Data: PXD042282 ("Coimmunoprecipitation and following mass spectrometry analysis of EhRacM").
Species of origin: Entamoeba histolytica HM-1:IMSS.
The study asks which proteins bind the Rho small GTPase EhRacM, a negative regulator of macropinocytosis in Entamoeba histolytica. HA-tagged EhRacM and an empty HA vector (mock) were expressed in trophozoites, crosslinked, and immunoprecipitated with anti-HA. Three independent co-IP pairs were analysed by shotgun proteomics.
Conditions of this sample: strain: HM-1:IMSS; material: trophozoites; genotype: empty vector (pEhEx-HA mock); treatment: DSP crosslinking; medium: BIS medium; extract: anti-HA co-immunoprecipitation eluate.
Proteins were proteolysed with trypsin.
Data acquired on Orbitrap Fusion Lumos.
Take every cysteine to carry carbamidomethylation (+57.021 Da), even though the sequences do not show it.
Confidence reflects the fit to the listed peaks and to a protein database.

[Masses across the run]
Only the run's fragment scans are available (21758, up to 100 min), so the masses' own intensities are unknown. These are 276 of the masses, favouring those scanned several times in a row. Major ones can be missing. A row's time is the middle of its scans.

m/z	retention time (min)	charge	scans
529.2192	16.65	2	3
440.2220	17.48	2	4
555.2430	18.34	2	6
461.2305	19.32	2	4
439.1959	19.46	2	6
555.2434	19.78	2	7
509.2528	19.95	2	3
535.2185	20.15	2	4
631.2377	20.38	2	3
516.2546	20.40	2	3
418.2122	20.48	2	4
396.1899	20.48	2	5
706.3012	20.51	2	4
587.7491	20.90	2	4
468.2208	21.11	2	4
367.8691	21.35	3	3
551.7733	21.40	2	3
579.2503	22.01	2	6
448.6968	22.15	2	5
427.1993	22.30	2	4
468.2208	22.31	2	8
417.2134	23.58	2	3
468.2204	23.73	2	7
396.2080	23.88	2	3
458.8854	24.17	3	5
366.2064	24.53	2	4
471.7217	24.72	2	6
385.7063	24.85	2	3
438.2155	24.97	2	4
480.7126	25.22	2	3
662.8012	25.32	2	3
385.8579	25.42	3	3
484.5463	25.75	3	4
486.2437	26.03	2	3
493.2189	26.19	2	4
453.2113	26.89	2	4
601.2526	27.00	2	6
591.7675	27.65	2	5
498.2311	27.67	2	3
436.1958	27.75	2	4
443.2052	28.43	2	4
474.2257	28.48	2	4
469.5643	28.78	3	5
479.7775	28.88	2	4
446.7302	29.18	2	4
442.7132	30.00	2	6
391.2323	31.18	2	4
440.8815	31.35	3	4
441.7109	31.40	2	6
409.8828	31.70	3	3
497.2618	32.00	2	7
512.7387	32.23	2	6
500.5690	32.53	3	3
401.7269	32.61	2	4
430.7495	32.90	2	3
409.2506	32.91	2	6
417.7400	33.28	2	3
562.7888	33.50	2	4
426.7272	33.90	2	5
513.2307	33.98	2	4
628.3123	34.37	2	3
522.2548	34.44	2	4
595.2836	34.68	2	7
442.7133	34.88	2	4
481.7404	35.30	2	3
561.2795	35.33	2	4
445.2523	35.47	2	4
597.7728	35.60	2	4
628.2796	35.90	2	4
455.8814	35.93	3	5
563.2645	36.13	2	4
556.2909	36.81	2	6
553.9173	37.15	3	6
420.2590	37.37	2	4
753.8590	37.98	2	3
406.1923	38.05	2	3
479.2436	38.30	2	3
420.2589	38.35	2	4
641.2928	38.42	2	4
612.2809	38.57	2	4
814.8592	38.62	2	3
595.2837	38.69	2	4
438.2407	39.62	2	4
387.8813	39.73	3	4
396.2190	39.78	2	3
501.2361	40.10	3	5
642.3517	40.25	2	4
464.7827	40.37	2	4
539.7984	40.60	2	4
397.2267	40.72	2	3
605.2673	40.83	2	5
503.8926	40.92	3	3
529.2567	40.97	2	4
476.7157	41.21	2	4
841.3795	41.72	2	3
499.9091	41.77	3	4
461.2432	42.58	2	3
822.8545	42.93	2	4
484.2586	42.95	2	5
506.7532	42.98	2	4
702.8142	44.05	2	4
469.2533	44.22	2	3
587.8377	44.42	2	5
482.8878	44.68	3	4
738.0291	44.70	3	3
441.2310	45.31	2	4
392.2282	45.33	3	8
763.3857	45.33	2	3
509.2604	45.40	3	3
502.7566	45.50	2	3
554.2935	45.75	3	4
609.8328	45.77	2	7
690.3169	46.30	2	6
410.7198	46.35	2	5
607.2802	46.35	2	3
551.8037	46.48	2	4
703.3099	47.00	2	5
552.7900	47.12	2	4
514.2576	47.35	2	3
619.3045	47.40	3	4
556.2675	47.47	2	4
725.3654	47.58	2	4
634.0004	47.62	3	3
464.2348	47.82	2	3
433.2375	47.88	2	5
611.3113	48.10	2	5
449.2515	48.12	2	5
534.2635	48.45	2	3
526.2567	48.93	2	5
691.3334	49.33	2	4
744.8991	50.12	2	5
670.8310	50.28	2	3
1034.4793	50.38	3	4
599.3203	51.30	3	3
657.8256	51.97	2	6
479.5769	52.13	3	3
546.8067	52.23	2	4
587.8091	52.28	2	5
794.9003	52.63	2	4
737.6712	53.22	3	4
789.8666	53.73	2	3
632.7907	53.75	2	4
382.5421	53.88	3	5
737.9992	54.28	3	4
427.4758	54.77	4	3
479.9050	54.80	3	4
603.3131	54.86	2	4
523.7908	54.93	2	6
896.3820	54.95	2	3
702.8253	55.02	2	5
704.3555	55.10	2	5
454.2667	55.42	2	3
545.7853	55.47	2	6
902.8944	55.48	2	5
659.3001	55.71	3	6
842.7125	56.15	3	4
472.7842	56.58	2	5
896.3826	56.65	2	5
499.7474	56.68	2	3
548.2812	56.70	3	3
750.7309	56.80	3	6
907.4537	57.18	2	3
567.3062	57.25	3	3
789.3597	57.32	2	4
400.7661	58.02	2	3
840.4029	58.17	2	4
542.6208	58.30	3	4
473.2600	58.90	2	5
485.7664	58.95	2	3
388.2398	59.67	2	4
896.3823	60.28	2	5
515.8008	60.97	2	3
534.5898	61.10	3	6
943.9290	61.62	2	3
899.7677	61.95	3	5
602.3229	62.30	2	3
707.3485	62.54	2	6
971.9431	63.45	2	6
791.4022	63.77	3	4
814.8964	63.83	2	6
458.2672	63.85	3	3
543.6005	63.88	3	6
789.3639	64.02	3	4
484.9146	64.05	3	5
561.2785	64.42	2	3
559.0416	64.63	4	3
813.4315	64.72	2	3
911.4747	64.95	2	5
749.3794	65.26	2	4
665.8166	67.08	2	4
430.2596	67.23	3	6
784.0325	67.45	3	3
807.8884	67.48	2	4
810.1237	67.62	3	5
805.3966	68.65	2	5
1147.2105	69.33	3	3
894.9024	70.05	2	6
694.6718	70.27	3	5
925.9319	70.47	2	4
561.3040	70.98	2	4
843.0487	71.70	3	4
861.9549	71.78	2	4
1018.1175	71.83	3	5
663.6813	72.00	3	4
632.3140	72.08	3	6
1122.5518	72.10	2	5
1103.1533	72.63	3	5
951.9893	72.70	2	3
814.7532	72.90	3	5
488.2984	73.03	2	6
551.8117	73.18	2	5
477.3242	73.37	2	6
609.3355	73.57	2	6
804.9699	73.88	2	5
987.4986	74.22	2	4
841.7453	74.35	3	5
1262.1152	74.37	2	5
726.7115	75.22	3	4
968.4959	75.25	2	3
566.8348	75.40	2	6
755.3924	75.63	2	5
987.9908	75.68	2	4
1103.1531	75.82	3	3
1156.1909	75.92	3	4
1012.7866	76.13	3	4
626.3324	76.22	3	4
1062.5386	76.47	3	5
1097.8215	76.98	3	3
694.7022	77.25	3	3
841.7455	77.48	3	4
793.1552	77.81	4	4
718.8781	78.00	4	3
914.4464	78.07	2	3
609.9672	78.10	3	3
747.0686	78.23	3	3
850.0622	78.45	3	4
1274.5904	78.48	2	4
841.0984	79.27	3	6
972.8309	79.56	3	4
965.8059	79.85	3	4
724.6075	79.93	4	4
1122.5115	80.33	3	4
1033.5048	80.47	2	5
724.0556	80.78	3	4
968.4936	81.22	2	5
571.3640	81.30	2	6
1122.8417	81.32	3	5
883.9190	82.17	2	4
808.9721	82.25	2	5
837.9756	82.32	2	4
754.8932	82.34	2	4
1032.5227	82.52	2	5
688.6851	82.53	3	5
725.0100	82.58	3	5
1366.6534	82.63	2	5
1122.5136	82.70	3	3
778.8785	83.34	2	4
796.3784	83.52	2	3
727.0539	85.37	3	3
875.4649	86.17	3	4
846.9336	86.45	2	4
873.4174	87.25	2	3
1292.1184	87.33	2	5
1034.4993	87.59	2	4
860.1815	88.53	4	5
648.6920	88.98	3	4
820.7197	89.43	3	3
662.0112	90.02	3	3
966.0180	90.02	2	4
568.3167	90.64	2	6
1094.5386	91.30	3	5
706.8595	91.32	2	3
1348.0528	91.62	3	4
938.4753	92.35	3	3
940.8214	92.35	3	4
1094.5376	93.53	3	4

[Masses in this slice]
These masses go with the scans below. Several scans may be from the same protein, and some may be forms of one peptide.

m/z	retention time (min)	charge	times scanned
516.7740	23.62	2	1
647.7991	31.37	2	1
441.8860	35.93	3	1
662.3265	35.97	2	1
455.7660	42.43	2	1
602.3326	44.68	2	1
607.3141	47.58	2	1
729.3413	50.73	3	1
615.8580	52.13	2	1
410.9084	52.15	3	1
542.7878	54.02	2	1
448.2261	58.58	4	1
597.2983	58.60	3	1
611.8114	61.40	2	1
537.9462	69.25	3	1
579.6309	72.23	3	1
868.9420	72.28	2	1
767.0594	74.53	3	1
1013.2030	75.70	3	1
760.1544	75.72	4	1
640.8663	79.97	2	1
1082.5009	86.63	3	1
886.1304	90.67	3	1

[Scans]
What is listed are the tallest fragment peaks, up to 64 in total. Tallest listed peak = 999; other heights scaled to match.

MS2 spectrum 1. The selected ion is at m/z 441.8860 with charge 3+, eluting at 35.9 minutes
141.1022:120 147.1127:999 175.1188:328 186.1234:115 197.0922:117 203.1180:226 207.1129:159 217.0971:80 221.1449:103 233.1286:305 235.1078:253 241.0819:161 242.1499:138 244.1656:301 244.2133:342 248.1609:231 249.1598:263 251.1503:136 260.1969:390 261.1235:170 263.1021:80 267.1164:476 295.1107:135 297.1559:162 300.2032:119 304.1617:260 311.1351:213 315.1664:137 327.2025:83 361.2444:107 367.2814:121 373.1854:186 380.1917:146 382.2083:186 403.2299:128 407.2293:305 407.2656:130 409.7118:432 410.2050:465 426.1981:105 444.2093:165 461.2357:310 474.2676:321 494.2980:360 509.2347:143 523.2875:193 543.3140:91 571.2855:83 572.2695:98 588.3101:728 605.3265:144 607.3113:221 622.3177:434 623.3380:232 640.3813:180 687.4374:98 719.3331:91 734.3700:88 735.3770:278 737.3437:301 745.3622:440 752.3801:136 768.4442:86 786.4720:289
Possible sequences: {"KGEEQEESFIK": 0.99}
Source protein: Dolichyl-diphosphooligosaccharide--protein glycosyltransferase subunit OST2 (EHI_103780, C4LVM0)
Ions assigned: 147.1127 = y1+, 186.1234 = b2+, 260.1969 = y2+, 297.1559 = b3-H2O+, 315.1664 = b3+, 407.2656 = y3+, 426.1981 = b4-H2O+, 444.2093 = b4+, 494.2980 = y4+, 572.2695 = b5+, 605.3265 = y5-H2O+, 623.3380 = y5+, 734.3700 = y6-H2O+, 752.3801 = y6+
Probably co-isolated: M[Oxidation]FNAVER [z=2] - 175.1188 = y1+, 295.1107 = b2+, 304.1617 = y2+, 403.2299 = y3+, 474.2676 = y4+, 588.3101 = y5+, 735.3770 = y6+

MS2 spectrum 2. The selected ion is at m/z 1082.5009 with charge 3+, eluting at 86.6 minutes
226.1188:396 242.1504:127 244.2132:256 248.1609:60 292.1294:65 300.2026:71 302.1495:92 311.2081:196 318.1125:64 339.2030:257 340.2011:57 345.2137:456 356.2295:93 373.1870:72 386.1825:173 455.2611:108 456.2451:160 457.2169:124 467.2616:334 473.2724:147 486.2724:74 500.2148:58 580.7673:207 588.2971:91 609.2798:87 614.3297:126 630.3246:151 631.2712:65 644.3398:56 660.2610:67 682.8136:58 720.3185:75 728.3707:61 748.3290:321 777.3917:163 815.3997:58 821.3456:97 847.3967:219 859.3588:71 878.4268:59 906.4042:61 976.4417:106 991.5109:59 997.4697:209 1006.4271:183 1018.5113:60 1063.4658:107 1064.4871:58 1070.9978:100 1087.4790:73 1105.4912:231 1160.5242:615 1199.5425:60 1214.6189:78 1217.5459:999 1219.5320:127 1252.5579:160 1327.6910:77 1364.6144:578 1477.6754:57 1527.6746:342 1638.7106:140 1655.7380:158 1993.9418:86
Possible sequences: {"AQWASAEDFVFPGAIQYFGPSEVCDQPTK": 0.99}
Source protein: Pyrophosphate--fructose 6-phosphate 1-phosphotransferase (EHI_000730, C4LZC2)
Ions assigned: 226.1188 = int. QP, 242.1504 = int. IQ, 248.1609 = y2+, 292.1294 = int. QY, 302.1495 = int. FPG, 339.2030 = int. PGAI, 345.2137 = y3+, 373.1870 = int. FPGA, 386.1825 = b3+, 455.2611 = y4-H2O+, 456.2451 = y4-NH3+, 457.2169 = b4+, 467.2616 = int. PGAIQ, 473.2724 = y4+, 580.7673 = y10++, 588.2971 = y5+, 609.2798 = y11++, 630.3246 = int. PGAIQY, 682.8136 = y12++, 748.3290 = y6+, 847.3967 = y7+, 859.3588 = b8+, 976.4417 = y8+, 997.4697 = y18++, 1006.4271 = b9+, 1063.4658 = y9+, 1070.9978 = y19++, 1087.4790 = b10-H2O+, 1105.4912 = b10+, 1160.5242 = y10+, 1199.5425 = y11-H2O+, 1217.5459 = y11+, 1252.5579 = b11+, 1364.6144 = y12+, 1477.6754 = b14+, 1527.6746 = y13+, 1638.7106 = y14-NH3+, 1655.7380 = y14+, 1993.9418 = y18+

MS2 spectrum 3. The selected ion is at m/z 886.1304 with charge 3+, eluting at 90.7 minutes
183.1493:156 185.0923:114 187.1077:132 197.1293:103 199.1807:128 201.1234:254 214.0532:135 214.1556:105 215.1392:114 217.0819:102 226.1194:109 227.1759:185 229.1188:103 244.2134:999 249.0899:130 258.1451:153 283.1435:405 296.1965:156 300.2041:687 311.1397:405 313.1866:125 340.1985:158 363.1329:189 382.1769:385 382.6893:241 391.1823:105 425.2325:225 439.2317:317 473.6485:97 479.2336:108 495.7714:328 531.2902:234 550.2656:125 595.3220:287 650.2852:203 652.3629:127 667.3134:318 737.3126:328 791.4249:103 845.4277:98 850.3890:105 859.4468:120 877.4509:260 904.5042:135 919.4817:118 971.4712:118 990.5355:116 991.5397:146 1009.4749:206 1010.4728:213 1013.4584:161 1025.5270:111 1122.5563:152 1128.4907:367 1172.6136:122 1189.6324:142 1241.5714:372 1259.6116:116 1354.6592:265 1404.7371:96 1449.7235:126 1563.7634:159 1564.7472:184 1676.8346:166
Possible sequences: {"QHVSTNPLLAQLLIDYISCVDEK": 0.99}
Source protein: Pumilio family RNA-binding protein (EHI_104410, C4LZ52)
Ions assigned: 258.1451 = y2-H2O+, 313.1866 = int. LAQ, 382.6893 = b7++, 391.1823 = y3+, 439.2317 = b8++, 495.7714 = b9++, 531.2902 = b10++, 595.3220 = b11++, 650.2852 = y5+, 667.3134 = b6+, 737.3126 = y6+, 850.3890 = y7+, 859.4468 = b8-H2O+, 877.4509 = b8+, 990.5355 = b9+, 1013.4584 = y8+, 1128.4907 = y9+, 1172.6136 = b11-NH3+, 1189.6324 = b11+, 1241.5714 = y10+, 1354.6592 = y11+, 1449.7235 = y12-H2O+

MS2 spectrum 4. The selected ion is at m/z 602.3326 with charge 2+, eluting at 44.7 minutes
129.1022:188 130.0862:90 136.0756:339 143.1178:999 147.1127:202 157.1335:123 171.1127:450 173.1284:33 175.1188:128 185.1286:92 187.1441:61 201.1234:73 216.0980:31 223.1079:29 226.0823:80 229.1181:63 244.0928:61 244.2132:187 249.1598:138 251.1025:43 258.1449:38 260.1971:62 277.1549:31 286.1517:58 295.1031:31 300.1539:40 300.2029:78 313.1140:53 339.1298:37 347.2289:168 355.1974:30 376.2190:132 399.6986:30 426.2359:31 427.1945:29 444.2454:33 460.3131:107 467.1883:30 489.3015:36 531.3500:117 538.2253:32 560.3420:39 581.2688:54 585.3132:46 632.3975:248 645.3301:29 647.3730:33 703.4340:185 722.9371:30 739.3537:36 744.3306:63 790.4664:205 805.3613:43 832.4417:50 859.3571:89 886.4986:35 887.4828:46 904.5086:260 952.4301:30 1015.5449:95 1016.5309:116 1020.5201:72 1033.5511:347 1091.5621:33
Possible sequences: {"AVENSATALSIK": 0.99}
Source protein: Proteasome subunit alpha type (EHI_029210, C4MAW8)
Ions assigned: 129.1022 = y1-H2O+, 130.0862 = y1-NH3+, 143.1178 = a2+, 147.1127 = y1+, 157.1335 = int. AL-CO, 171.1127 = b2+, 173.1284 = int. LS-CO, 185.1286 = int. AL, 201.1234 = int. LS, 216.0980 = int. EN-CO, 226.0823 = int. EN-H2O, 229.1181 = int. VE, 244.0928 = int. EN, 260.1971 = y2+, 300.1539 = b3+, 347.2289 = y3+, 444.2454 = y9-NH3++, 460.3131 = y4+, 531.3500 = y5+, 632.3975 = y6+, 703.4340 = y7+, 790.4664 = y8+, 886.4986 = y9-H2O+, 887.4828 = y9-NH3+, 904.5086 = y9+, 1015.5449 = y10-H2O+, 1016.5309 = y10-NH3+, 1033.5511 = y10+

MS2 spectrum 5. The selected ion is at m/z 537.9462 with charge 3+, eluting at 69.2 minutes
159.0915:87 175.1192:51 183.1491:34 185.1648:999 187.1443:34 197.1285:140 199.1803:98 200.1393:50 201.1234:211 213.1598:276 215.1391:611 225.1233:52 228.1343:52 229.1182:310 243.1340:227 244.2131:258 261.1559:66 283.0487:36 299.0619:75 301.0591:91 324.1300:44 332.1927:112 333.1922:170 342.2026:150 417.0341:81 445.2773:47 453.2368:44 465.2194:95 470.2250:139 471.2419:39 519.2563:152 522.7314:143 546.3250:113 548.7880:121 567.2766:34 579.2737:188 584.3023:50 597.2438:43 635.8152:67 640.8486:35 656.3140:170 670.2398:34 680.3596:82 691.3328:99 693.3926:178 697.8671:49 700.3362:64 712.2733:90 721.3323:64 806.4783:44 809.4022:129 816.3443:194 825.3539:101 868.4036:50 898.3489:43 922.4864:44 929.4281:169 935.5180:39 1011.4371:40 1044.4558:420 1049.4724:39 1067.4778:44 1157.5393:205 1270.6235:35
Possible sequences: {"LVEIIDLCHGEWK": 0.99}
Source protein: Proteasome subunit alpha type (EHI_029210, C4MAW8)
Ions assigned: 159.0915 = W immonium, 185.1648 = a2+, 201.1234 = int. VE-CO, 213.1598 = b2+, 215.1391 = int. EI-CO, 225.1233 = int. EI-H2O, 229.1182 = int. VE, 243.1340 = int. EI, 324.1300 = int. HGE, 333.1922 = y2+, 342.2026 = b3+, 465.2194 = y7++, 471.2419 = int. EIID, 519.2563 = y4+, 522.7314 = y8++, 579.2737 = y9++, 635.8152 = y10++, 656.3140 = y5+, 691.3328 = y11-H2O++, 700.3362 = y11++, 816.3443 = y6+, 929.4281 = y7+, 1044.4558 = y8+, 1157.5393 = y9+, 1270.6235 = y10+

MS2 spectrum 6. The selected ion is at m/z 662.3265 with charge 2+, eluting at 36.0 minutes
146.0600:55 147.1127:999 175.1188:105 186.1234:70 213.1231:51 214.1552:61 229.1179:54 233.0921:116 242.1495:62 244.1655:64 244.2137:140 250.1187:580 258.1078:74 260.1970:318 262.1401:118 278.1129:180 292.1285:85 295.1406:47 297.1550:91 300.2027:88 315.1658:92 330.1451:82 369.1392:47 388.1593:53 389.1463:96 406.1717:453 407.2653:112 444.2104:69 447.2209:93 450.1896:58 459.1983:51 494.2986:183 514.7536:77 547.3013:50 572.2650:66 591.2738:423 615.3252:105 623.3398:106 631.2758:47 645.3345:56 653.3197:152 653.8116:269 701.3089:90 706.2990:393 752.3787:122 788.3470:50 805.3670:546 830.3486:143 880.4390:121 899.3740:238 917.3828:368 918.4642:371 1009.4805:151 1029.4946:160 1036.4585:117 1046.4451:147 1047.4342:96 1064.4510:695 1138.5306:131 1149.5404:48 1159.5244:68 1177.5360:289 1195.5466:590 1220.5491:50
The same neutral mass as scan 1, at another charge and at about the same time. Shared peaks include scan 1's b4+, b5+, y1+, y2+, y3+, y4+, y5+ and y6+.
Possible sequences: {"KGEEQEESFIK": 0.99}
Source protein: Dolichyl-diphosphooligosaccharide--protein glycosyltransferase subunit OST2 (EHI_103780, C4LVM0)
Ions assigned: 147.1127 = y1+, 186.1234 = b2+, 258.1078 = int. EQ, 260.1970 = y2+, 297.1550 = b3-H2O+, 315.1658 = b3+, 407.2653 = y3+, 444.2104 = b4+, 450.1896 = b8-H2O++, 459.1983 = b8++, 494.2986 = y4+, 572.2650 = b5+, 623.3398 = y5+, 653.3197 = precursor-H2O++, 653.8116 = precursor-NH3++, 701.3089 = b6+, 752.3787 = y6+, 830.3486 = b7+, 880.4390 = y7+, 899.3740 = b8-H2O+, 917.3828 = b8+, 1009.4805 = y8+, 1036.4585 = a9+, 1046.4451 = b9-H2O+, 1047.4342 = b9-NH3+, 1064.4510 = b9+, 1138.5306 = y9+, 1149.5404 = a10+, 1159.5244 = b10-H2O+, 1177.5360 = b10+, 1195.5466 = y10+
Probably co-isolated: NYQIVDGSGNEK [z=2] - 278.1129 = b2+, 406.1717 = b3+, 447.2209 = y4+, 591.2738 = y6+, 706.2990 = y7+, 805.3670 = y8+

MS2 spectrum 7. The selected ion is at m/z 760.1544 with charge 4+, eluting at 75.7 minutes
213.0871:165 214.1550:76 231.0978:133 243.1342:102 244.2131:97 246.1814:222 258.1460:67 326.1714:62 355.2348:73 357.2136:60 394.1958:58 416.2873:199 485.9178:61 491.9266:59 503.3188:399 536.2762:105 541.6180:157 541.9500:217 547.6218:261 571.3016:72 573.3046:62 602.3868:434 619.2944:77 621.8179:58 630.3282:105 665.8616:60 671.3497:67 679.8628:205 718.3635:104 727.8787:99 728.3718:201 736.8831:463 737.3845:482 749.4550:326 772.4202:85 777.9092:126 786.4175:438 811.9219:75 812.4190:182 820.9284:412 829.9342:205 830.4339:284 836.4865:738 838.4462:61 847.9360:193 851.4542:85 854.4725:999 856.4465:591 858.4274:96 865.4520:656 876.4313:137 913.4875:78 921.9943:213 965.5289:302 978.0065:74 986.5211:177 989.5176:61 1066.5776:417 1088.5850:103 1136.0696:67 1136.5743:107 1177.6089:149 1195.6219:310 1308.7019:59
Possible sequences: {"QLLLDRDPHGNVNVSAIETESFVSGIVK": 0.99}
Source protein: Pyrophosphate--fructose 6-phosphate 1-phosphotransferase (EHI_000730, C4LZC2)
Ions assigned: 213.0871 = int. DP, 214.1550 = a2+, 231.0978 = int. ET, 243.1342 = int. IE, 246.1814 = y2+, 258.1460 = int. VSA, 355.2348 = b3+, 357.2136 = int. VSGI, 416.2873 = y4+, 503.3188 = y5+, 573.3046 = b10++, 602.3868 = y6+, 619.2944 = int. PHGNVN, 621.8179 = b11-NH3++, 630.3282 = b11++, 671.3497 = b12-NH3++, 679.8628 = b12++, 727.8787 = b13-H2O++, 728.3718 = b13-NH3++, 736.8831 = b13++, 737.3845 = b13++ isotope, 749.4550 = y7+, 777.9092 = b14-NH3++, 786.4175 = b14++, 820.9284 = b15-H2O++, 829.9342 = b15++, 830.4339 = b15++ isotope, 836.4865 = y8+, 854.4725 = b7+, 856.4465 = b16-H2O++, 865.4520 = b16++, 913.4875 = b17-NH3++, 921.9943 = b17++, 965.5289 = y9+, 978.0065 = b18-NH3++, 986.5211 = b18++, 1066.5776 = y10+, 1088.5850 = b9+, 1136.0696 = b21-H2O++, 1136.5743 = b21-H2O++ isotope, 1177.6089 = y11-H2O+, 1195.6219 = y11+, 1308.7019 = y12+

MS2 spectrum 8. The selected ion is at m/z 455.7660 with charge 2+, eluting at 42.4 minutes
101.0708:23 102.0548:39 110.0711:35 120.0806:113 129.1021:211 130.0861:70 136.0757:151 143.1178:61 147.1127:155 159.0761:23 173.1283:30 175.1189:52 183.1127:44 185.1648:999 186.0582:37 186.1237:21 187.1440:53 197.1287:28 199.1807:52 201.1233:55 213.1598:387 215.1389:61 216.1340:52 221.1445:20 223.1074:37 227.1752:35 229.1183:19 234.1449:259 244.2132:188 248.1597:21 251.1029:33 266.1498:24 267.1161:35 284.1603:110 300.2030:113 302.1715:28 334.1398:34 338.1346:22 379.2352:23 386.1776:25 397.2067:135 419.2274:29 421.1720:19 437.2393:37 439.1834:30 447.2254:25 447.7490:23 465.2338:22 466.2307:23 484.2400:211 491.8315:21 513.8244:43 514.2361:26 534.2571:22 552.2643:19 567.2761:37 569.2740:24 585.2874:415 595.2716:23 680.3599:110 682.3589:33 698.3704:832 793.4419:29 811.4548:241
Possible sequences: {"VLLTSYSK": 0.99}
Source protein: Dolichyl-diphosphooligosaccharide--protein glycosyltransferase subunit OST2 (EHI_103780, C4LVM0)
Ions assigned: 129.1021 = y1-H2O+, 130.0861 = y1-NH3+, 136.0757 = Y immonium, 147.1127 = y1+, 185.1648 = a2+, 187.1440 = int. LT-CO, 197.1287 = int. LT-H2O, 199.1807 = int. LL-CO, 213.1598 = b2+, 215.1389 = int. LT, 216.1340 = y2-H2O+, 223.1074 = int. SY-CO, 227.1752 = int. LL, 234.1449 = y2+, 251.1029 = int. SY, 284.1603 = int. LTS-H2O, 302.1715 = int. LTS, 338.1346 = int. SYS, 397.2067 = y3+, 439.1834 = int. TSYS, 465.2338 = int. LTSY, 466.2307 = y4-H2O+, 484.2400 = y4+, 567.2761 = y5-H2O+, 585.2874 = y5+, 680.3599 = y6-H2O+, 698.3704 = y6+, 793.4419 = y7-H2O+, 811.4548 = y7+

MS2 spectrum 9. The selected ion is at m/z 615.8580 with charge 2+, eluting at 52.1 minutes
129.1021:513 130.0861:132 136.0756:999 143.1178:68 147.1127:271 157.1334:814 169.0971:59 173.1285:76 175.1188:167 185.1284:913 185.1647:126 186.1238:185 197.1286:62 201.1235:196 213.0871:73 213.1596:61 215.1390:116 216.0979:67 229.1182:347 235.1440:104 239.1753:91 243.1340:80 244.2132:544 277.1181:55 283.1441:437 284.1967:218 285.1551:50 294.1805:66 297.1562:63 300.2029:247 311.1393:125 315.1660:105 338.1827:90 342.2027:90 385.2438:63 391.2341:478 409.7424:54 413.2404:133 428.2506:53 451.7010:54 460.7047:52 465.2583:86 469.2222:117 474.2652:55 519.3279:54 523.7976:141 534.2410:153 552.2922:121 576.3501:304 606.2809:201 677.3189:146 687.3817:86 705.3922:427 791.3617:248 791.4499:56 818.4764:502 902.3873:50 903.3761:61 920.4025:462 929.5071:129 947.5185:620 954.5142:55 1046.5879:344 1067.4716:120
Possible sequences: {"ALVEIEGKPFK": 0.99}
Source protein: Pyrophosphate--fructose 6-phosphate 1-phosphotransferase (EHI_000730, C4LZC2)
Ions assigned: 129.1021 = y1-H2O+, 130.0861 = y1-NH3+, 147.1127 = y1+, 157.1334 = a2+, 185.1284 = b2+, 185.1647 = int. LV-CO, 186.1238 = int. GK, 201.1235 = int. VE-CO, 213.1596 = int. LV, 215.1390 = int. EI-CO, 229.1182 = int. VE, 243.1340 = int. EI, 284.1967 = b3+, 294.1805 = y2+, 297.1562 = int. EGK-H2O, 315.1660 = int. EGK, 342.2027 = int. LVE, 385.2438 = a4+, 391.2341 = y3+, 409.7424 = y7++, 413.2404 = b4+, 428.2506 = int. IEGK, 465.2583 = y8-H2O++, 474.2652 = y8++, 519.3279 = y4+, 523.7976 = y9++, 576.3501 = y5+, 687.3817 = y6-H2O+, 705.3922 = y6+, 818.4764 = y7+, 929.5071 = y8-H2O+, 947.5185 = y8+, 1046.5879 = y9+

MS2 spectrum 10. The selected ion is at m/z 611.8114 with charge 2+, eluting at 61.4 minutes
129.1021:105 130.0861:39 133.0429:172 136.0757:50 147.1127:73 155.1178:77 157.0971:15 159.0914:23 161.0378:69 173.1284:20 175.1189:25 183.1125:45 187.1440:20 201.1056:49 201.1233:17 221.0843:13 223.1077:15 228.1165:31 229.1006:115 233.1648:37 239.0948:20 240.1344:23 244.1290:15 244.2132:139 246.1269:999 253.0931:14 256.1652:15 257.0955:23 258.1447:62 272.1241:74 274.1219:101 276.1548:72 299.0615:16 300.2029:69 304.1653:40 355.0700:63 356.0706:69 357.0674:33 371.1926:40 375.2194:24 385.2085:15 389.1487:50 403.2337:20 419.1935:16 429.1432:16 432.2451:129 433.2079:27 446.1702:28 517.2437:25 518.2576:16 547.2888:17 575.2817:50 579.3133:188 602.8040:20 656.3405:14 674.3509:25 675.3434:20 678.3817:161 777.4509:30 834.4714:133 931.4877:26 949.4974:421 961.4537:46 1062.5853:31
Possible sequences: {"CIDGVVFGVEK": 0.99}
Source protein: Proteasome subunit alpha type (EHI_029210, C4MAW8)
Ions assigned: 129.1021 = y1-H2O+, 130.0861 = y1-NH3+, 133.0429 = a1+, 147.1127 = y1+, 157.0971 = int. GV, 246.1269 = a2+, 256.1652 = int. GVV, 258.1447 = y2-H2O+, 272.1241 = int. DGV, 274.1219 = b2+, 276.1548 = y2+, 304.1653 = int. VFG, 371.1926 = int. DGVV, 375.2194 = y3+, 385.2085 = int. IDGV, 389.1487 = b3+, 403.2337 = int. GVVF, 432.2451 = y4+, 433.2079 = int. FGVE, 446.1702 = b4+, 579.3133 = y5+, 602.8040 = precursor-H2O++, 678.3817 = y6+, 777.4509 = y7+, 834.4714 = y8+, 931.4877 = y9-H2O+, 949.4974 = y9+, 1062.5853 = y10+

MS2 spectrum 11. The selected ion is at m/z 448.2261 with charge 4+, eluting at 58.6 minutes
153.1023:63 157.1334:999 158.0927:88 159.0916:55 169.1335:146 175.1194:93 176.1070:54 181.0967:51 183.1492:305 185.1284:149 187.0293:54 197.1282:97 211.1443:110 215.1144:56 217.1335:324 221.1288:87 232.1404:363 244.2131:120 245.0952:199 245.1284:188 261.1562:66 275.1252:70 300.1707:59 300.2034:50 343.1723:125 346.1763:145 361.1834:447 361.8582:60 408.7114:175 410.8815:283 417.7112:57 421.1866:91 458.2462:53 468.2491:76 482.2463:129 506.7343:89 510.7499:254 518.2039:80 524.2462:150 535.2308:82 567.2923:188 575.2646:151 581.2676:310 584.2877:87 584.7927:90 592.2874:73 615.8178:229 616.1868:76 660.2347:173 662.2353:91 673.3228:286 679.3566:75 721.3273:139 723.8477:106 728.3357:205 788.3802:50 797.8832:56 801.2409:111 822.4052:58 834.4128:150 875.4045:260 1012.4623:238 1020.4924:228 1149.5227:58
Possible sequences: {"VPFTPVHHFFGYEGR": 0.99}
Source protein: Pyrophosphate--fructose 6-phosphate 1-phosphotransferase (EHI_000730, C4LZC2)
Ions assigned: 158.0927 = y1-NH3+, 169.1335 = a2+, 175.1194 = y1+, 181.0967 = y3++, 197.1282 = b2+, 215.1144 = y2-NH3+, 232.1404 = y2+, 343.1723 = y3-H2O+, 346.1763 = int. PFT, 361.1834 = y3+, 458.2462 = b8++, 506.7343 = y8++, 524.2462 = y4+, 575.2646 = y9++, 581.2676 = y5+, 673.3228 = y11++, 679.3566 = int. PFTPVH, 723.8477 = y12++, 728.3357 = y6+, 788.3802 = y13-H2O++, 875.4045 = y7+, 1012.4623 = y8+, 1149.5227 = y9+
Probably co-isolated: IPIWLEECRK [z=3] - 211.1443 = b2+, 592.2874 = y4+, 721.3273 = y5+, 834.4128 = y6+, 1020.4924 = y7+

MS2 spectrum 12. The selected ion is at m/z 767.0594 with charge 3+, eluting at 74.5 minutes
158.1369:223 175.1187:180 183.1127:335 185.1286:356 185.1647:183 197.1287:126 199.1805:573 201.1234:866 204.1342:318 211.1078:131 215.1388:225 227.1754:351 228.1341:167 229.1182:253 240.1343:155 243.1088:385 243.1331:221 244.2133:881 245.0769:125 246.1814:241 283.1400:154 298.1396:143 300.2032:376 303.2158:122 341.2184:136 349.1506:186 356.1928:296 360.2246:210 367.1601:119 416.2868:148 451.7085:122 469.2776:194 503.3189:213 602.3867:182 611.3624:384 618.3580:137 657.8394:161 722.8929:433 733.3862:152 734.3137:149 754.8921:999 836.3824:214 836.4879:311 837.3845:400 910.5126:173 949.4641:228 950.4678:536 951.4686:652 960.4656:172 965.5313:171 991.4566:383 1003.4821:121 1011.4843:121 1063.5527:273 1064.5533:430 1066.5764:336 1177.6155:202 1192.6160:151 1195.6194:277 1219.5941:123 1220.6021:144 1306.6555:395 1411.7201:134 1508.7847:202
Against scan 7, this peptide measures about 738.43 Da lighter. Recurring here: that scan's y2+, y4+, y5+, y6+, y8+, y9+, y10+ and y11+.
Possible sequences: {"DPHGNVNVSAIETESFVSGIVK": 0.90}
Source protein: Pyrophosphate--fructose 6-phosphate 1-phosphotransferase (EHI_000730, C4LZC2)
Ions assigned: 246.1814 = y2+, 416.2868 = y4+, 451.7085 = b9-H2O++, 503.3189 = y5+, 602.3867 = y6+, 836.4879 = y8+, 965.5313 = y9+, 991.4566 = b10+, 1066.5764 = y10+, 1177.6155 = y11-H2O+, 1195.6194 = y11+
Probably co-isolated: ILNQLLTEMDGVGK [z=2] - 204.1342 = y2+, 227.1754 = b2+, 341.2184 = b3+, 360.2246 = y4+, 469.2776 = b4+, 836.3824 = y8+, 949.4641 = y9+

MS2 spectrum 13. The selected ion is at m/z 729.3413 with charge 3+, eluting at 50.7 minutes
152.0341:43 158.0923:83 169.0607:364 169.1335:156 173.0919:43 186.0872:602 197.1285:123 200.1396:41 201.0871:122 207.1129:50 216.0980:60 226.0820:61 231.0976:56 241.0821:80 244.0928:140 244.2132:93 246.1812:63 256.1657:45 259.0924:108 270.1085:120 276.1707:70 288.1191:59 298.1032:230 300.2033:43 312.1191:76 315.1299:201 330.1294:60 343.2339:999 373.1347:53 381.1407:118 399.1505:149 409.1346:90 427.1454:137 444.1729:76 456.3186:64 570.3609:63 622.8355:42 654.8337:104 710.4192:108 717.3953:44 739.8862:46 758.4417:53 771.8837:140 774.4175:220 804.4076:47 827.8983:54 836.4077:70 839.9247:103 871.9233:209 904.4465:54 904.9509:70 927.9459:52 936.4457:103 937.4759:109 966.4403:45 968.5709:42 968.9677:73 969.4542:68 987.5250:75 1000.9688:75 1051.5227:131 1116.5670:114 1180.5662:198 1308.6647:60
Possible sequences: {"ANEEAESFKENYGM[Oxidation]NIPVK": 0.99}
Source protein: Proteasome subunit alpha type (EHI_029210, C4MAW8)
Ions assigned: 158.0923 = a2+, 169.0607 = b2-NH3+, 169.1335 = int. PV-CO, 173.0919 = int. EA-CO, 186.0872 = b2+, 197.1285 = int. PV, 201.0871 = int. EA, 216.0980 = int. NE-CO, 226.0820 = int. NE-H2O, 231.0976 = int. EE-CO, 241.0821 = int. EE-H2O, 244.0928 = int. NE, 246.1812 = y2+, 259.0924 = int. EE, 270.1085 = int. AES-H2O, 276.1707 = int. FK, 288.1191 = int. AES, 298.1032 = b3-NH3+, 312.1191 = int. EEA-H2O, 315.1299 = b3+, 330.1294 = int. EEA, 343.2339 = y3+, 373.1347 = int. NEE, 427.1454 = b4-NH3+, 444.1729 = b4+, 456.3186 = y4+, 570.3609 = y5+, 622.8355 = y11-CH4SO++, 654.8337 = y11++, 710.4192 = y7-CH4SO+, 717.3953 = y6+, 739.8862 = y13-CH4SO++, 771.8837 = y13++, 774.4175 = y7+, 804.4076 = y14-CH4SO++, 827.8983 = y14-NH3++, 836.4077 = y14++, 839.9247 = y15-CH4SO++, 871.9233 = y15++, 904.4465 = y16-CH4SO++, 904.9509 = y16-CH4SO++ isotope, 936.4457 = y16++, 937.4759 = y8+, 968.9677 = y17-CH4SO++, 987.5250 = y9-CH4SO+, 1000.9688 = y17++, 1051.5227 = y9+, 1116.5670 = y10-CH4SO+, 1180.5662 = y10+, 1308.6647 = y11+

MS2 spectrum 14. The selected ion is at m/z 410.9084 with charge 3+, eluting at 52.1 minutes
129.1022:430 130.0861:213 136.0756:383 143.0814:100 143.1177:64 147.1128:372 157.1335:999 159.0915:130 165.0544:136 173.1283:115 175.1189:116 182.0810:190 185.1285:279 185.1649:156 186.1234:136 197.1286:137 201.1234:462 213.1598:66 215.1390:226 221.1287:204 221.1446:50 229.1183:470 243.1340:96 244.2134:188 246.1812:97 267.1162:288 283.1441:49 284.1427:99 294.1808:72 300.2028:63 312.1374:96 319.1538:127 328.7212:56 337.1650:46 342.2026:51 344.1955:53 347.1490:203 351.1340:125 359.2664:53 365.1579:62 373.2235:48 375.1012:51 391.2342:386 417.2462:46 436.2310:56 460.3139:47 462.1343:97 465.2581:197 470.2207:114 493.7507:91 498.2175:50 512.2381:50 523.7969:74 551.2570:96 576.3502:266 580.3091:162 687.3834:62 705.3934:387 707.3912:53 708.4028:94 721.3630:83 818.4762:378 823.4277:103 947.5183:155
The same neutral mass as scan 9, in a different charge state and at about the same time. The peaks in common include that scan's y1+, y2+, y3+, y5+, y6+, y7+, y8+ and y9++.
Possible sequences: {"ALVEIEGKPFK": 0.99}
Source protein: Pyrophosphate--fructose 6-phosphate 1-phosphotransferase (EHI_000730, C4LZC2)
Ions assigned: 129.1022 = y1-H2O+, 130.0861 = y1-NH3+, 147.1128 = y1+, 157.1335 = a2+, 185.1285 = b2+, 294.1808 = y2+, 342.2026 = int. LVE, 344.1955 = y6-H2O++, 373.2235 = y3-H2O+, 391.2342 = y3+, 465.2581 = y8-H2O++, 523.7969 = y9++, 576.3502 = y5+, 687.3834 = y6-H2O+, 705.3934 = y6+, 818.4762 = y7+, 947.5183 = y8+

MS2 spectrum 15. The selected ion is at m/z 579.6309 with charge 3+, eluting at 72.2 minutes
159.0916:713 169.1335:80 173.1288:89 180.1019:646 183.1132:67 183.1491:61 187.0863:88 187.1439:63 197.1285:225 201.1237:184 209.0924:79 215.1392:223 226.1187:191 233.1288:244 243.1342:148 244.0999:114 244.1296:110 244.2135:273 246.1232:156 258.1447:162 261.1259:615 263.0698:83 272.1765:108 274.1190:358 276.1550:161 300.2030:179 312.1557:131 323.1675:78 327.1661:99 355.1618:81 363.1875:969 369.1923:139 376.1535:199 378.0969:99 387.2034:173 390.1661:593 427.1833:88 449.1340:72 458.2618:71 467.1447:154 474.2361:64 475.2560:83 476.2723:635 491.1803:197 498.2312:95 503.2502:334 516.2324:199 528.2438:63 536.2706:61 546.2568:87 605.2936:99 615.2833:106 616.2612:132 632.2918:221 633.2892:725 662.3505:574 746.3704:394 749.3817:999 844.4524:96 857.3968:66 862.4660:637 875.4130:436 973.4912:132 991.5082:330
Possible sequences: {"DKPYEIELSWISEK": 0.99}
Source protein: Proteasome subunit alpha type (EHI_029210, C4MAW8)
Ions assigned: 159.0916 = W immonium, 173.1288 = int. LS-CO, 183.1132 = int. LS-H2O, 201.1237 = int. LS, 215.1392 = int. EI-CO, 226.1187 = b2-H2O+, 243.1342 = int. EI, 244.1296 = b2+, 246.1232 = int. SW-CO, 258.1447 = y2-H2O+, 274.1190 = int. SW, 276.1550 = y2+, 323.1675 = b3-H2O+, 363.1875 = y3+, 369.1923 = int. LSW-H2O, 387.2034 = int. LSW, 390.1661 = int. PYE, 458.2618 = y4-H2O+, 474.2361 = int. SWIS, 476.2723 = y4+, 503.2502 = int. PYEI, 605.2936 = a5+, 616.2612 = b5-NH3+, 632.2918 = int. PYEIE, 633.2892 = b5+, 662.3505 = y5+, 746.3704 = b6+, 749.3817 = y6+, 844.4524 = y7-H2O+, 857.3968 = b7-H2O+, 862.4660 = y7+, 875.4130 = b7+, 973.4912 = y8-H2O+, 991.5082 = y8+

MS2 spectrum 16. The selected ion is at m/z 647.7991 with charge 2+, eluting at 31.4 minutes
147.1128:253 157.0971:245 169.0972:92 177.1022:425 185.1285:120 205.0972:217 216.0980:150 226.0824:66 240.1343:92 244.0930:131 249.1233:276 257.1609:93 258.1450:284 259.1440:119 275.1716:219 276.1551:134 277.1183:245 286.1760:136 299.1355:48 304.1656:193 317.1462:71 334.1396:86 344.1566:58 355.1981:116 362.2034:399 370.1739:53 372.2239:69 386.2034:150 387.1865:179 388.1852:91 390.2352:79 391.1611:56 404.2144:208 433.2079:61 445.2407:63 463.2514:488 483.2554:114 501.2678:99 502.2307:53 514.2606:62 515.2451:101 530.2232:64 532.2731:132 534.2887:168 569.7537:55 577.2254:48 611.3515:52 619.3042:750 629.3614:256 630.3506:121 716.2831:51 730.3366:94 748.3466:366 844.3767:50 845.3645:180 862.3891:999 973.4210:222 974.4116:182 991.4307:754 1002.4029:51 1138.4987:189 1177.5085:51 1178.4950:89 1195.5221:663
Possible sequences: {"VGFENESQQEK": 0.99}
Source protein: Uncharacterized protein (EHI_155310, C4LW84)
Ions assigned: 147.1128 = y1+, 157.0971 = b2+, 177.1022 = int. GF-CO, 205.0972 = int. GF, 216.0980 = int. SQ, 226.0824 = int. EN-H2O, 244.0930 = int. EN, 249.1233 = int. FE-CO, 258.1450 = y2-H2O+, 276.1551 = y2+, 277.1183 = int. FE, 304.1656 = b3+, 334.1396 = int. GFE, 344.1566 = int. SQQ, 386.2034 = y3-H2O+, 387.1865 = y3-NH3+, 391.1611 = int. FEN, 404.2144 = y3+, 433.2079 = b4+, 514.2606 = y4-H2O+, 515.2451 = y4-NH3+, 530.2232 = b5-NH3+, 532.2731 = y4+, 569.7537 = y9++, 619.3042 = y5+, 730.3366 = y6-H2O+, 748.3466 = y6+, 844.3767 = y7-H2O+, 845.3645 = y7-NH3+, 862.3891 = y7+, 973.4210 = y8-H2O+, 974.4116 = y8-NH3+, 991.4307 = y8+, 1138.4987 = y9+, 1177.5085 = y10-H2O+, 1178.4950 = y10-NH3+, 1195.5221 = y10+

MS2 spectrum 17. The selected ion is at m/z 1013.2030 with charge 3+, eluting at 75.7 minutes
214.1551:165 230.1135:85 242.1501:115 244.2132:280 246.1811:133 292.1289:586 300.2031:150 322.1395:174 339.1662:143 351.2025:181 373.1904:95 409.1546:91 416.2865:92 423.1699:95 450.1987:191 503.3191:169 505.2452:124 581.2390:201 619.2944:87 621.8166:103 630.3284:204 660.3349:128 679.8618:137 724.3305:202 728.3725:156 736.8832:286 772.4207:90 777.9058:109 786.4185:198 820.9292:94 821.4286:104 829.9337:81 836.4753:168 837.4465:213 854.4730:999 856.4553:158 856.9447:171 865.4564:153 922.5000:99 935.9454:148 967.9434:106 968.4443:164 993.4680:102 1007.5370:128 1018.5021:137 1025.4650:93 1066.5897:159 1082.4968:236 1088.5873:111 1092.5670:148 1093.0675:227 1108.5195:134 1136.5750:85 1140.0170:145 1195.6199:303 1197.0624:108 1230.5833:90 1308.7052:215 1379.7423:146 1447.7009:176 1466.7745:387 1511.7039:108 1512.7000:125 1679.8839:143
The same neutral mass as scan 7, at another charge and at about the same time. Shared peaks include that scan's b14++, b15++, b16++, y2+, y4+, y5+, y11+ and y12+.
Possible sequences: {"QLLLDRDPHGNVNVSAIETESFVSGIVK": 0.98}
Source protein: Pyrophosphate--fructose 6-phosphate 1-phosphotransferase (EHI_000730, C4LZC2)
Ions assigned: 214.1551 = a2+, 242.1501 = b2+, 246.1811 = y2+, 416.2865 = y4+, 503.3191 = y5+, 619.2944 = int. PHGNVN, 621.8166 = b11-NH3++, 630.3284 = b11++, 679.8618 = b12++, 728.3725 = b13-NH3++, 736.8832 = b13++, 777.9058 = b14-NH3++, 786.4185 = b14++, 820.9292 = b15-H2O++, 821.4286 = b15-NH3++, 829.9337 = b15++, 837.4465 = b7-NH3+, 854.4730 = b7+, 856.4553 = b16-H2O++, 856.9447 = b16-NH3++, 865.4564 = b16++, 1007.5370 = precursor-NH3+++, 1088.5873 = b9+, 1092.5670 = y21++, 1093.0675 = y21++ isotope, 1195.6199 = y11+, 1308.7052 = y12+, 1379.7423 = y13+, 1466.7745 = y14+, 1679.8839 = y16+

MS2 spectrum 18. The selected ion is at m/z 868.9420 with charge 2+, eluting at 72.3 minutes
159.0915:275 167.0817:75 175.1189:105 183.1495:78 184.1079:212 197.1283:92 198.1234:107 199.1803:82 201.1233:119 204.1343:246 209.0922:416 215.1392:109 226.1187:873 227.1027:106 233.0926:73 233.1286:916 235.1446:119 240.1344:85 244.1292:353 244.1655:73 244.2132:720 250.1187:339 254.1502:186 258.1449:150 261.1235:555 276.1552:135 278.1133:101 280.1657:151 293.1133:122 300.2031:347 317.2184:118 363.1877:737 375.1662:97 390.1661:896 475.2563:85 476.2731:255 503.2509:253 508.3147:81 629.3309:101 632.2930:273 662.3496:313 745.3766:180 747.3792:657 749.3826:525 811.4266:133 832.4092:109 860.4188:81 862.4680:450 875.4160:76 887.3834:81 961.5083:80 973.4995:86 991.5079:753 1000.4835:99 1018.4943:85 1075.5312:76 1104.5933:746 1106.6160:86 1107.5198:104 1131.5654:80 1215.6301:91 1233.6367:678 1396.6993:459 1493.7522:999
Same neutral mass as scan 15, in a different charge state and at about the same time. Shared peaks include that scan's b7+, y2+, y3+, y4+, y5+, y6+, y7+ and y8+.
Possible sequences: {"DKPYEIELSWISEK": 0.99}
Source protein: Proteasome subunit alpha type (EHI_029210, C4MAW8)
Ions assigned: 159.0915 = W immonium, 201.1233 = int. LS, 226.1187 = b2-H2O+, 227.1027 = b2-NH3+, 233.1286 = int. PY-CO, 244.1292 = b2+, 258.1449 = y2-H2O+, 261.1235 = int. PY, 276.1552 = y2+, 293.1133 = int. YE, 363.1877 = y3+, 390.1661 = int. PYE, 476.2731 = y4+, 503.2509 = int. PYEI, 632.2930 = int. PYEIE, 662.3496 = y5+, 745.3766 = int. PYEIEL, 747.3792 = y12++, 749.3826 = y6+, 811.4266 = y13++, 862.4680 = y7+, 875.4160 = b7+, 973.4995 = y8-H2O+, 991.5079 = y8+, 1075.5312 = b9+, 1104.5933 = y9+, 1215.6301 = y10-H2O+, 1233.6367 = y10+, 1396.6993 = y11+, 1493.7522 = y12+

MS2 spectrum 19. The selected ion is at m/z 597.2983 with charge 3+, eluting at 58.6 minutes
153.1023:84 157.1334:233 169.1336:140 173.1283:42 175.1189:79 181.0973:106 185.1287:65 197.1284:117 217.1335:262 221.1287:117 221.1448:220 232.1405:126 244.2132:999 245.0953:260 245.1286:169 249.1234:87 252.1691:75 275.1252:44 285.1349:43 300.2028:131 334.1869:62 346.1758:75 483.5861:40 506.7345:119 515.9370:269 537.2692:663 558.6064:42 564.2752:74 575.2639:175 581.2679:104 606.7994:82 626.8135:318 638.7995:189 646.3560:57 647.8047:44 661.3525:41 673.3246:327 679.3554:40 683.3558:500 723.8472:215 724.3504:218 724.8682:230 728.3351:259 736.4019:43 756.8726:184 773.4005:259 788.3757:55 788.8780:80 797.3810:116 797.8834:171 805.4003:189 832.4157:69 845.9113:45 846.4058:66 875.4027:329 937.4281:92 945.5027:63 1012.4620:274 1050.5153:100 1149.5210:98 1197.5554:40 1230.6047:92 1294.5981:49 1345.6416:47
Same neutral mass as scan 11, at another charge and at about the same time. Recurring here: scan 11's y6+, y7+, y8+, y8++, y9+, y9++, y11++ and y12++.
Possible sequences: {"VPFTPVHHFFGYEGR": 0.99}
Source protein: Pyrophosphate--fructose 6-phosphate 1-phosphotransferase (EHI_000730, C4LZC2)
Ions assigned: 169.1336 = a2+, 175.1189 = y1+, 181.0973 = y3++, 197.1284 = b2+, 232.1405 = y2+, 334.1869 = int. PVH, 346.1758 = int. PFT, 506.7345 = y8++, 564.2752 = y14+++, 575.2639 = y9++, 581.2679 = y5+, 673.3246 = y11++, 679.3554 = int. PFTPVH, 723.8472 = y12++, 724.3504 = y12++ isotope, 728.3351 = y6+, 788.3757 = y13-H2O++, 788.8780 = y13-H2O++ isotope, 797.3810 = y13++, 797.8834 = y13++ isotope, 845.9113 = y14++, 846.4058 = y14++ isotope, 875.4027 = y7+, 1012.4620 = y8+, 1149.5210 = y9+, 1345.6416 = y11+

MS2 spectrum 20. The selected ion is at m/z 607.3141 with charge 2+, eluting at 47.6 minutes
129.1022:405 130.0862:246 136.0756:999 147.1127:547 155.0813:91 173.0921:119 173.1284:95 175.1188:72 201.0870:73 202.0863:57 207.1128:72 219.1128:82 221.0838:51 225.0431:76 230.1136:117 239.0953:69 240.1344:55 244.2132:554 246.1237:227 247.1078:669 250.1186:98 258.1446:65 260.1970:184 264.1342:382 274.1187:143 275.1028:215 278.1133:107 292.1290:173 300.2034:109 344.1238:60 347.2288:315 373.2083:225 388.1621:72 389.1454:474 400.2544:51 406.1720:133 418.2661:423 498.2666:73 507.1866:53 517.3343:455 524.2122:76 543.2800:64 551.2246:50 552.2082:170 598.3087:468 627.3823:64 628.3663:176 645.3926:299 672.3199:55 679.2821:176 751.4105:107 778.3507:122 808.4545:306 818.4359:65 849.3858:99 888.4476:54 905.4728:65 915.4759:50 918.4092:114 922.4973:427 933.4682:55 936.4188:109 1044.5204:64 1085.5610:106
Possible sequences: {"QYNYQVASLK": 0.99}
Source protein: Uncharacterized protein (EHI_155310, C4LW84)
Ions assigned: 129.1022 = y1-H2O+, 130.0862 = y1-NH3+, 136.0756 = Y immonium, 147.1127 = y1+, 240.1344 = int. VAS-H2O, 250.1186 = int. YN-CO, 258.1446 = int. VAS, 260.1970 = y2+, 264.1342 = a2+, 274.1187 = b2-H2O+, 275.1028 = b2-NH3+, 278.1133 = int. YN, 292.1290 = b2+, 347.2288 = y3+, 388.1621 = b3-H2O+, 389.1454 = b3-NH3+, 400.2544 = y4-H2O+, 406.1720 = b3+, 418.2661 = y4+, 517.3343 = y5+, 543.2800 = y9++, 551.2246 = b4-H2O+, 552.2082 = b4-NH3+, 598.3087 = precursor-H2O++, 627.3823 = y6-H2O+, 628.3663 = y6-NH3+, 645.3926 = y6+, 679.2821 = b5-H2O+, 778.3507 = b6-H2O+, 808.4545 = y7+, 849.3858 = b7-H2O+, 905.4728 = y8-NH3+, 922.4973 = y8+, 936.4188 = b8-H2O+, 1085.5610 = y9+

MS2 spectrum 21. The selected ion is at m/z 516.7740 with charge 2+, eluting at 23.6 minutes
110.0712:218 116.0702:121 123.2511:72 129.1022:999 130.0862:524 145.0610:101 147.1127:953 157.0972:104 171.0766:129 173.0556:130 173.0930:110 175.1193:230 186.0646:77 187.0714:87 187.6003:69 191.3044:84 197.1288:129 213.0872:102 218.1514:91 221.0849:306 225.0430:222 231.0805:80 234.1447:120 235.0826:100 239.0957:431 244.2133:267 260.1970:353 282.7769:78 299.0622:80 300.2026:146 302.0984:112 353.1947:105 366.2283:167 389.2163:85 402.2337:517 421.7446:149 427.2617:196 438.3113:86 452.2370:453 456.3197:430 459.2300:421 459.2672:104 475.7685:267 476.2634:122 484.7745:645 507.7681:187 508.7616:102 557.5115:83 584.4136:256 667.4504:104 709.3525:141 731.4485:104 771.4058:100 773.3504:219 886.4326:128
Possible sequences: {"N[Deamidated]GEM[Oxidation]KPVIK": 0.99}
Source protein: Pyrophosphate--fructose 6-phosphate 1-phosphotransferase (EHI_000730, C4LZC2)
Ions assigned: 129.1022 = y1-H2O+, 130.0862 = y1-NH3+, 145.0610 = a2+, 147.1127 = y1+, 173.0556 = b2+, 260.1970 = y2+, 302.0984 = b3+, 366.2283 = y6++, 421.7446 = y7-H2O++, 438.3113 = y4-H2O+, 456.3197 = y4+, 484.7745 = precursor-CH4SO++, 507.7681 = precursor-H2O++, 584.4136 = y5+, 667.4504 = y6-CH4SO+, 709.3525 = b7-CH4SO+, 731.4485 = y6+, 773.3504 = b7+, 886.4326 = b8+

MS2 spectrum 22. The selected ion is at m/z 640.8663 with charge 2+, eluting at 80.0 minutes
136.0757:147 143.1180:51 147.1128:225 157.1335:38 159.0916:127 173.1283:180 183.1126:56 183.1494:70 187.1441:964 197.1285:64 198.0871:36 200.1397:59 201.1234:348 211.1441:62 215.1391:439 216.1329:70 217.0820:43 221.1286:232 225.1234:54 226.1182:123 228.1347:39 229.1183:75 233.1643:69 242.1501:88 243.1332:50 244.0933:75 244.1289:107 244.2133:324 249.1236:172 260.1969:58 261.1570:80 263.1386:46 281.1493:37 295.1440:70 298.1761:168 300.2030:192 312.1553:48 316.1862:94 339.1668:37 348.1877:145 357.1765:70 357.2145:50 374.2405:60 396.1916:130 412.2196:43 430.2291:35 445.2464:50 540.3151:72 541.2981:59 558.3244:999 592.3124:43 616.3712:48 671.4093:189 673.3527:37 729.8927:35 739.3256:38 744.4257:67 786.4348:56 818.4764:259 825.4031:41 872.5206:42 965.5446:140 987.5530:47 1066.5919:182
Possible sequences: {"TLTFFIPLSNK": 0.99}
Source protein: Uncharacterized protein (EHI_031260, C4M4K8)
Ions assigned: 147.1128 = y1+, 173.1283 = int. LS-CO, 183.1126 = int. LS-H2O, 183.1494 = int. IP-CO, 187.1441 = a2+, 197.1285 = b2-H2O+, 201.1234 = int. LS, 211.1441 = int. IP, 215.1391 = b2+, 221.1286 = int. TF-CO, 244.1289 = y2-NH3+, 249.1236 = int. TF, 261.1570 = y2+, 295.1440 = int. FF, 298.1761 = b3-H2O+, 316.1862 = b3+, 348.1877 = y3+, 396.1916 = int. TFF, 412.2196 = int. PLSN, 445.2464 = b4-H2O+, 540.3151 = y5-H2O+, 541.2981 = y5-NH3+, 558.3244 = y5+, 592.3124 = b5-H2O+, 671.4093 = y6+, 818.4764 = y7+, 965.5446 = y8+, 1066.5919 = y9+

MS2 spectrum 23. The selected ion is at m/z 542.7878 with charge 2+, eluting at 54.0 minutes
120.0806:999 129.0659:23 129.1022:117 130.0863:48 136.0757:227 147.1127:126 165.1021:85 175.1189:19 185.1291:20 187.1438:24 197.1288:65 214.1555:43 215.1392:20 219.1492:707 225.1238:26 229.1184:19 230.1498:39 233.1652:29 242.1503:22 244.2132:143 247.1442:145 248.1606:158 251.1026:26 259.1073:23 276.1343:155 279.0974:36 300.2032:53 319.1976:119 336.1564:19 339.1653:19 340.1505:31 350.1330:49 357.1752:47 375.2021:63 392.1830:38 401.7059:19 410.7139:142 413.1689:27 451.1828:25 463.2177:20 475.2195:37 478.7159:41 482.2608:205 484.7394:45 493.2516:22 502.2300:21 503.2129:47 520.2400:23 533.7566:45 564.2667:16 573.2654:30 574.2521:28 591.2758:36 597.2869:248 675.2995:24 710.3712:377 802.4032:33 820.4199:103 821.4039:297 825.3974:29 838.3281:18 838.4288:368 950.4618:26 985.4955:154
Possible sequences: {"VFQIDYATK": 0.99}
Source protein: Proteasome subunit alpha type (EHI_029210, C4MAW8)
Ions assigned: 120.0806 = F immonium, 129.1022 = y1-H2O+, 130.0863 = y1-NH3+, 136.0757 = Y immonium, 147.1127 = y1+, 214.1555 = int. QI-CO, 219.1492 = a2+, 229.1184 = int. ID, 230.1498 = y2-H2O+, 242.1503 = int. QI, 247.1442 = b2+, 248.1606 = y2+, 251.1026 = int. DY-CO, 276.1343 = int. FQ, 279.0974 = int. DY, 319.1976 = y3+, 336.1564 = int. YAT, 350.1330 = int. DYA, 357.1752 = int. QID, 375.2021 = b3+, 392.1830 = int. IDY, 410.7139 = y7-H2O++, 451.1828 = int. DYAT, 463.2177 = int. IDYA, 482.2608 = y4+, 484.7394 = y8-NH3++, 493.2516 = y8++, 520.2400 = int. QIDY, 597.2869 = y5+, 710.3712 = y6+, 820.4199 = y7-H2O+, 821.4039 = y7-NH3+, 838.4288 = y7+, 985.4955 = y8+

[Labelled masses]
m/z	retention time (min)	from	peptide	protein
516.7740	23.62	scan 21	N[Deamidated]GEM[Oxidation]KPVIK	EHI_000730
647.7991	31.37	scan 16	VGFENESQQEK	Uncharacterized protein (C4LW84)
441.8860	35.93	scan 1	KGEEQEESFIK	Dolichyl-diphosphooligosaccharide--protein glycosyltransferase subunit OST2 (C4LVM0)
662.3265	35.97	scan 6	KGEEQEESFIK	Dolichyl-diphosphooligosaccharide--protein glycosyltransferase subunit OST2 (C4LVM0)
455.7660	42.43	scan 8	VLLTSYSK	Dolichyl-diphosphooligosaccharide--protein glycosyltransferase subunit OST2 (C4LVM0)
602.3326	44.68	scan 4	AVENSATALSIK	Proteasome subunit alpha type (C4MAW8)
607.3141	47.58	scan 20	QYNYQVASLK	Uncharacterized protein (C4LW84)
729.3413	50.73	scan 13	ANEEAESFKENYGM[Oxidation]NIPVK	Proteasome subunit alpha type (C4MAW8)
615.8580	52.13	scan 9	ALVEIEGKPFK	EHI_000730
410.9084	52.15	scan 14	ALVEIEGKPFK	EHI_000730
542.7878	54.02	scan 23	VFQIDYATK	Proteasome subunit alpha type (C4MAW8)
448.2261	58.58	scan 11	VPFTPVHHFFGYEGR	EHI_000730
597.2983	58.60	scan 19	VPFTPVHHFFGYEGR	EHI_000730
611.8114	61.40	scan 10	CIDGVVFGVEK	Proteasome subunit alpha type (C4MAW8)
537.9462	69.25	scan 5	LVEIIDLCHGEWK	Proteasome subunit alpha type (C4MAW8)
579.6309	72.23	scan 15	DKPYEIELSWISEK	Proteasome subunit alpha type (C4MAW8)
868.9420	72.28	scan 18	DKPYEIELSWISEK	Proteasome subunit alpha type (C4MAW8)
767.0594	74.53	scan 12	DPHGNVNVSAIETESFVSGIVK	EHI_000730
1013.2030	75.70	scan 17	QLLLDRDPHGNVNVSAIETESFVSGIVK	EHI_000730
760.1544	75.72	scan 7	QLLLDRDPHGNVNVSAIETESFVSGIVK	EHI_000730
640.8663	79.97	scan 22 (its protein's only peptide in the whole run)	TLTFFIPLSNK	Uncharacterized protein (C4M4K8) (rests on one peptide)
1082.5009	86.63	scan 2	AQWASAEDFVFPGAIQYFGPSEVCDQPTK	EHI_000730
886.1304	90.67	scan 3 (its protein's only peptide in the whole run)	QHVSTNPLLAQLLIDYISCVDEK	Pumilio family RNA-binding protein (C4LZ52) (rests on one peptide)

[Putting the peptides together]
- Scans 1, 6 and 8: 2 peptides of Dolichyl-diphosphooligosaccharide--protein glycosyltransferase subunit OST2 (EHI_103780, C4LVM0). These scans cover residues 12-30 of its 118 residues.
- Scans 2, 7, 9, 11, 12, 14, 17, 19 and 21: 6 peptides of Pyrophosphate--fructose 6-phosphate 1-phosphotransferase (EHI_000730, C4LZC2). These scans cover residues 372-399, 409-423, 484-492, 494-504 and 511-539 of its 546 residues.
- Scans 4, 5, 10, 13, 15, 18 and 23: 6 peptides of Proteasome subunit alpha type (EHI_029210, C4MAW8). These scans cover residues 21-52, 92-110 and 193-219 of its 247 residues.
- Scans 16 and 20: 2 peptides of Uncharacterized protein (EHI_155310, C4LW84). These scans cover residues 82-91 and 160-170 of its 214 residues.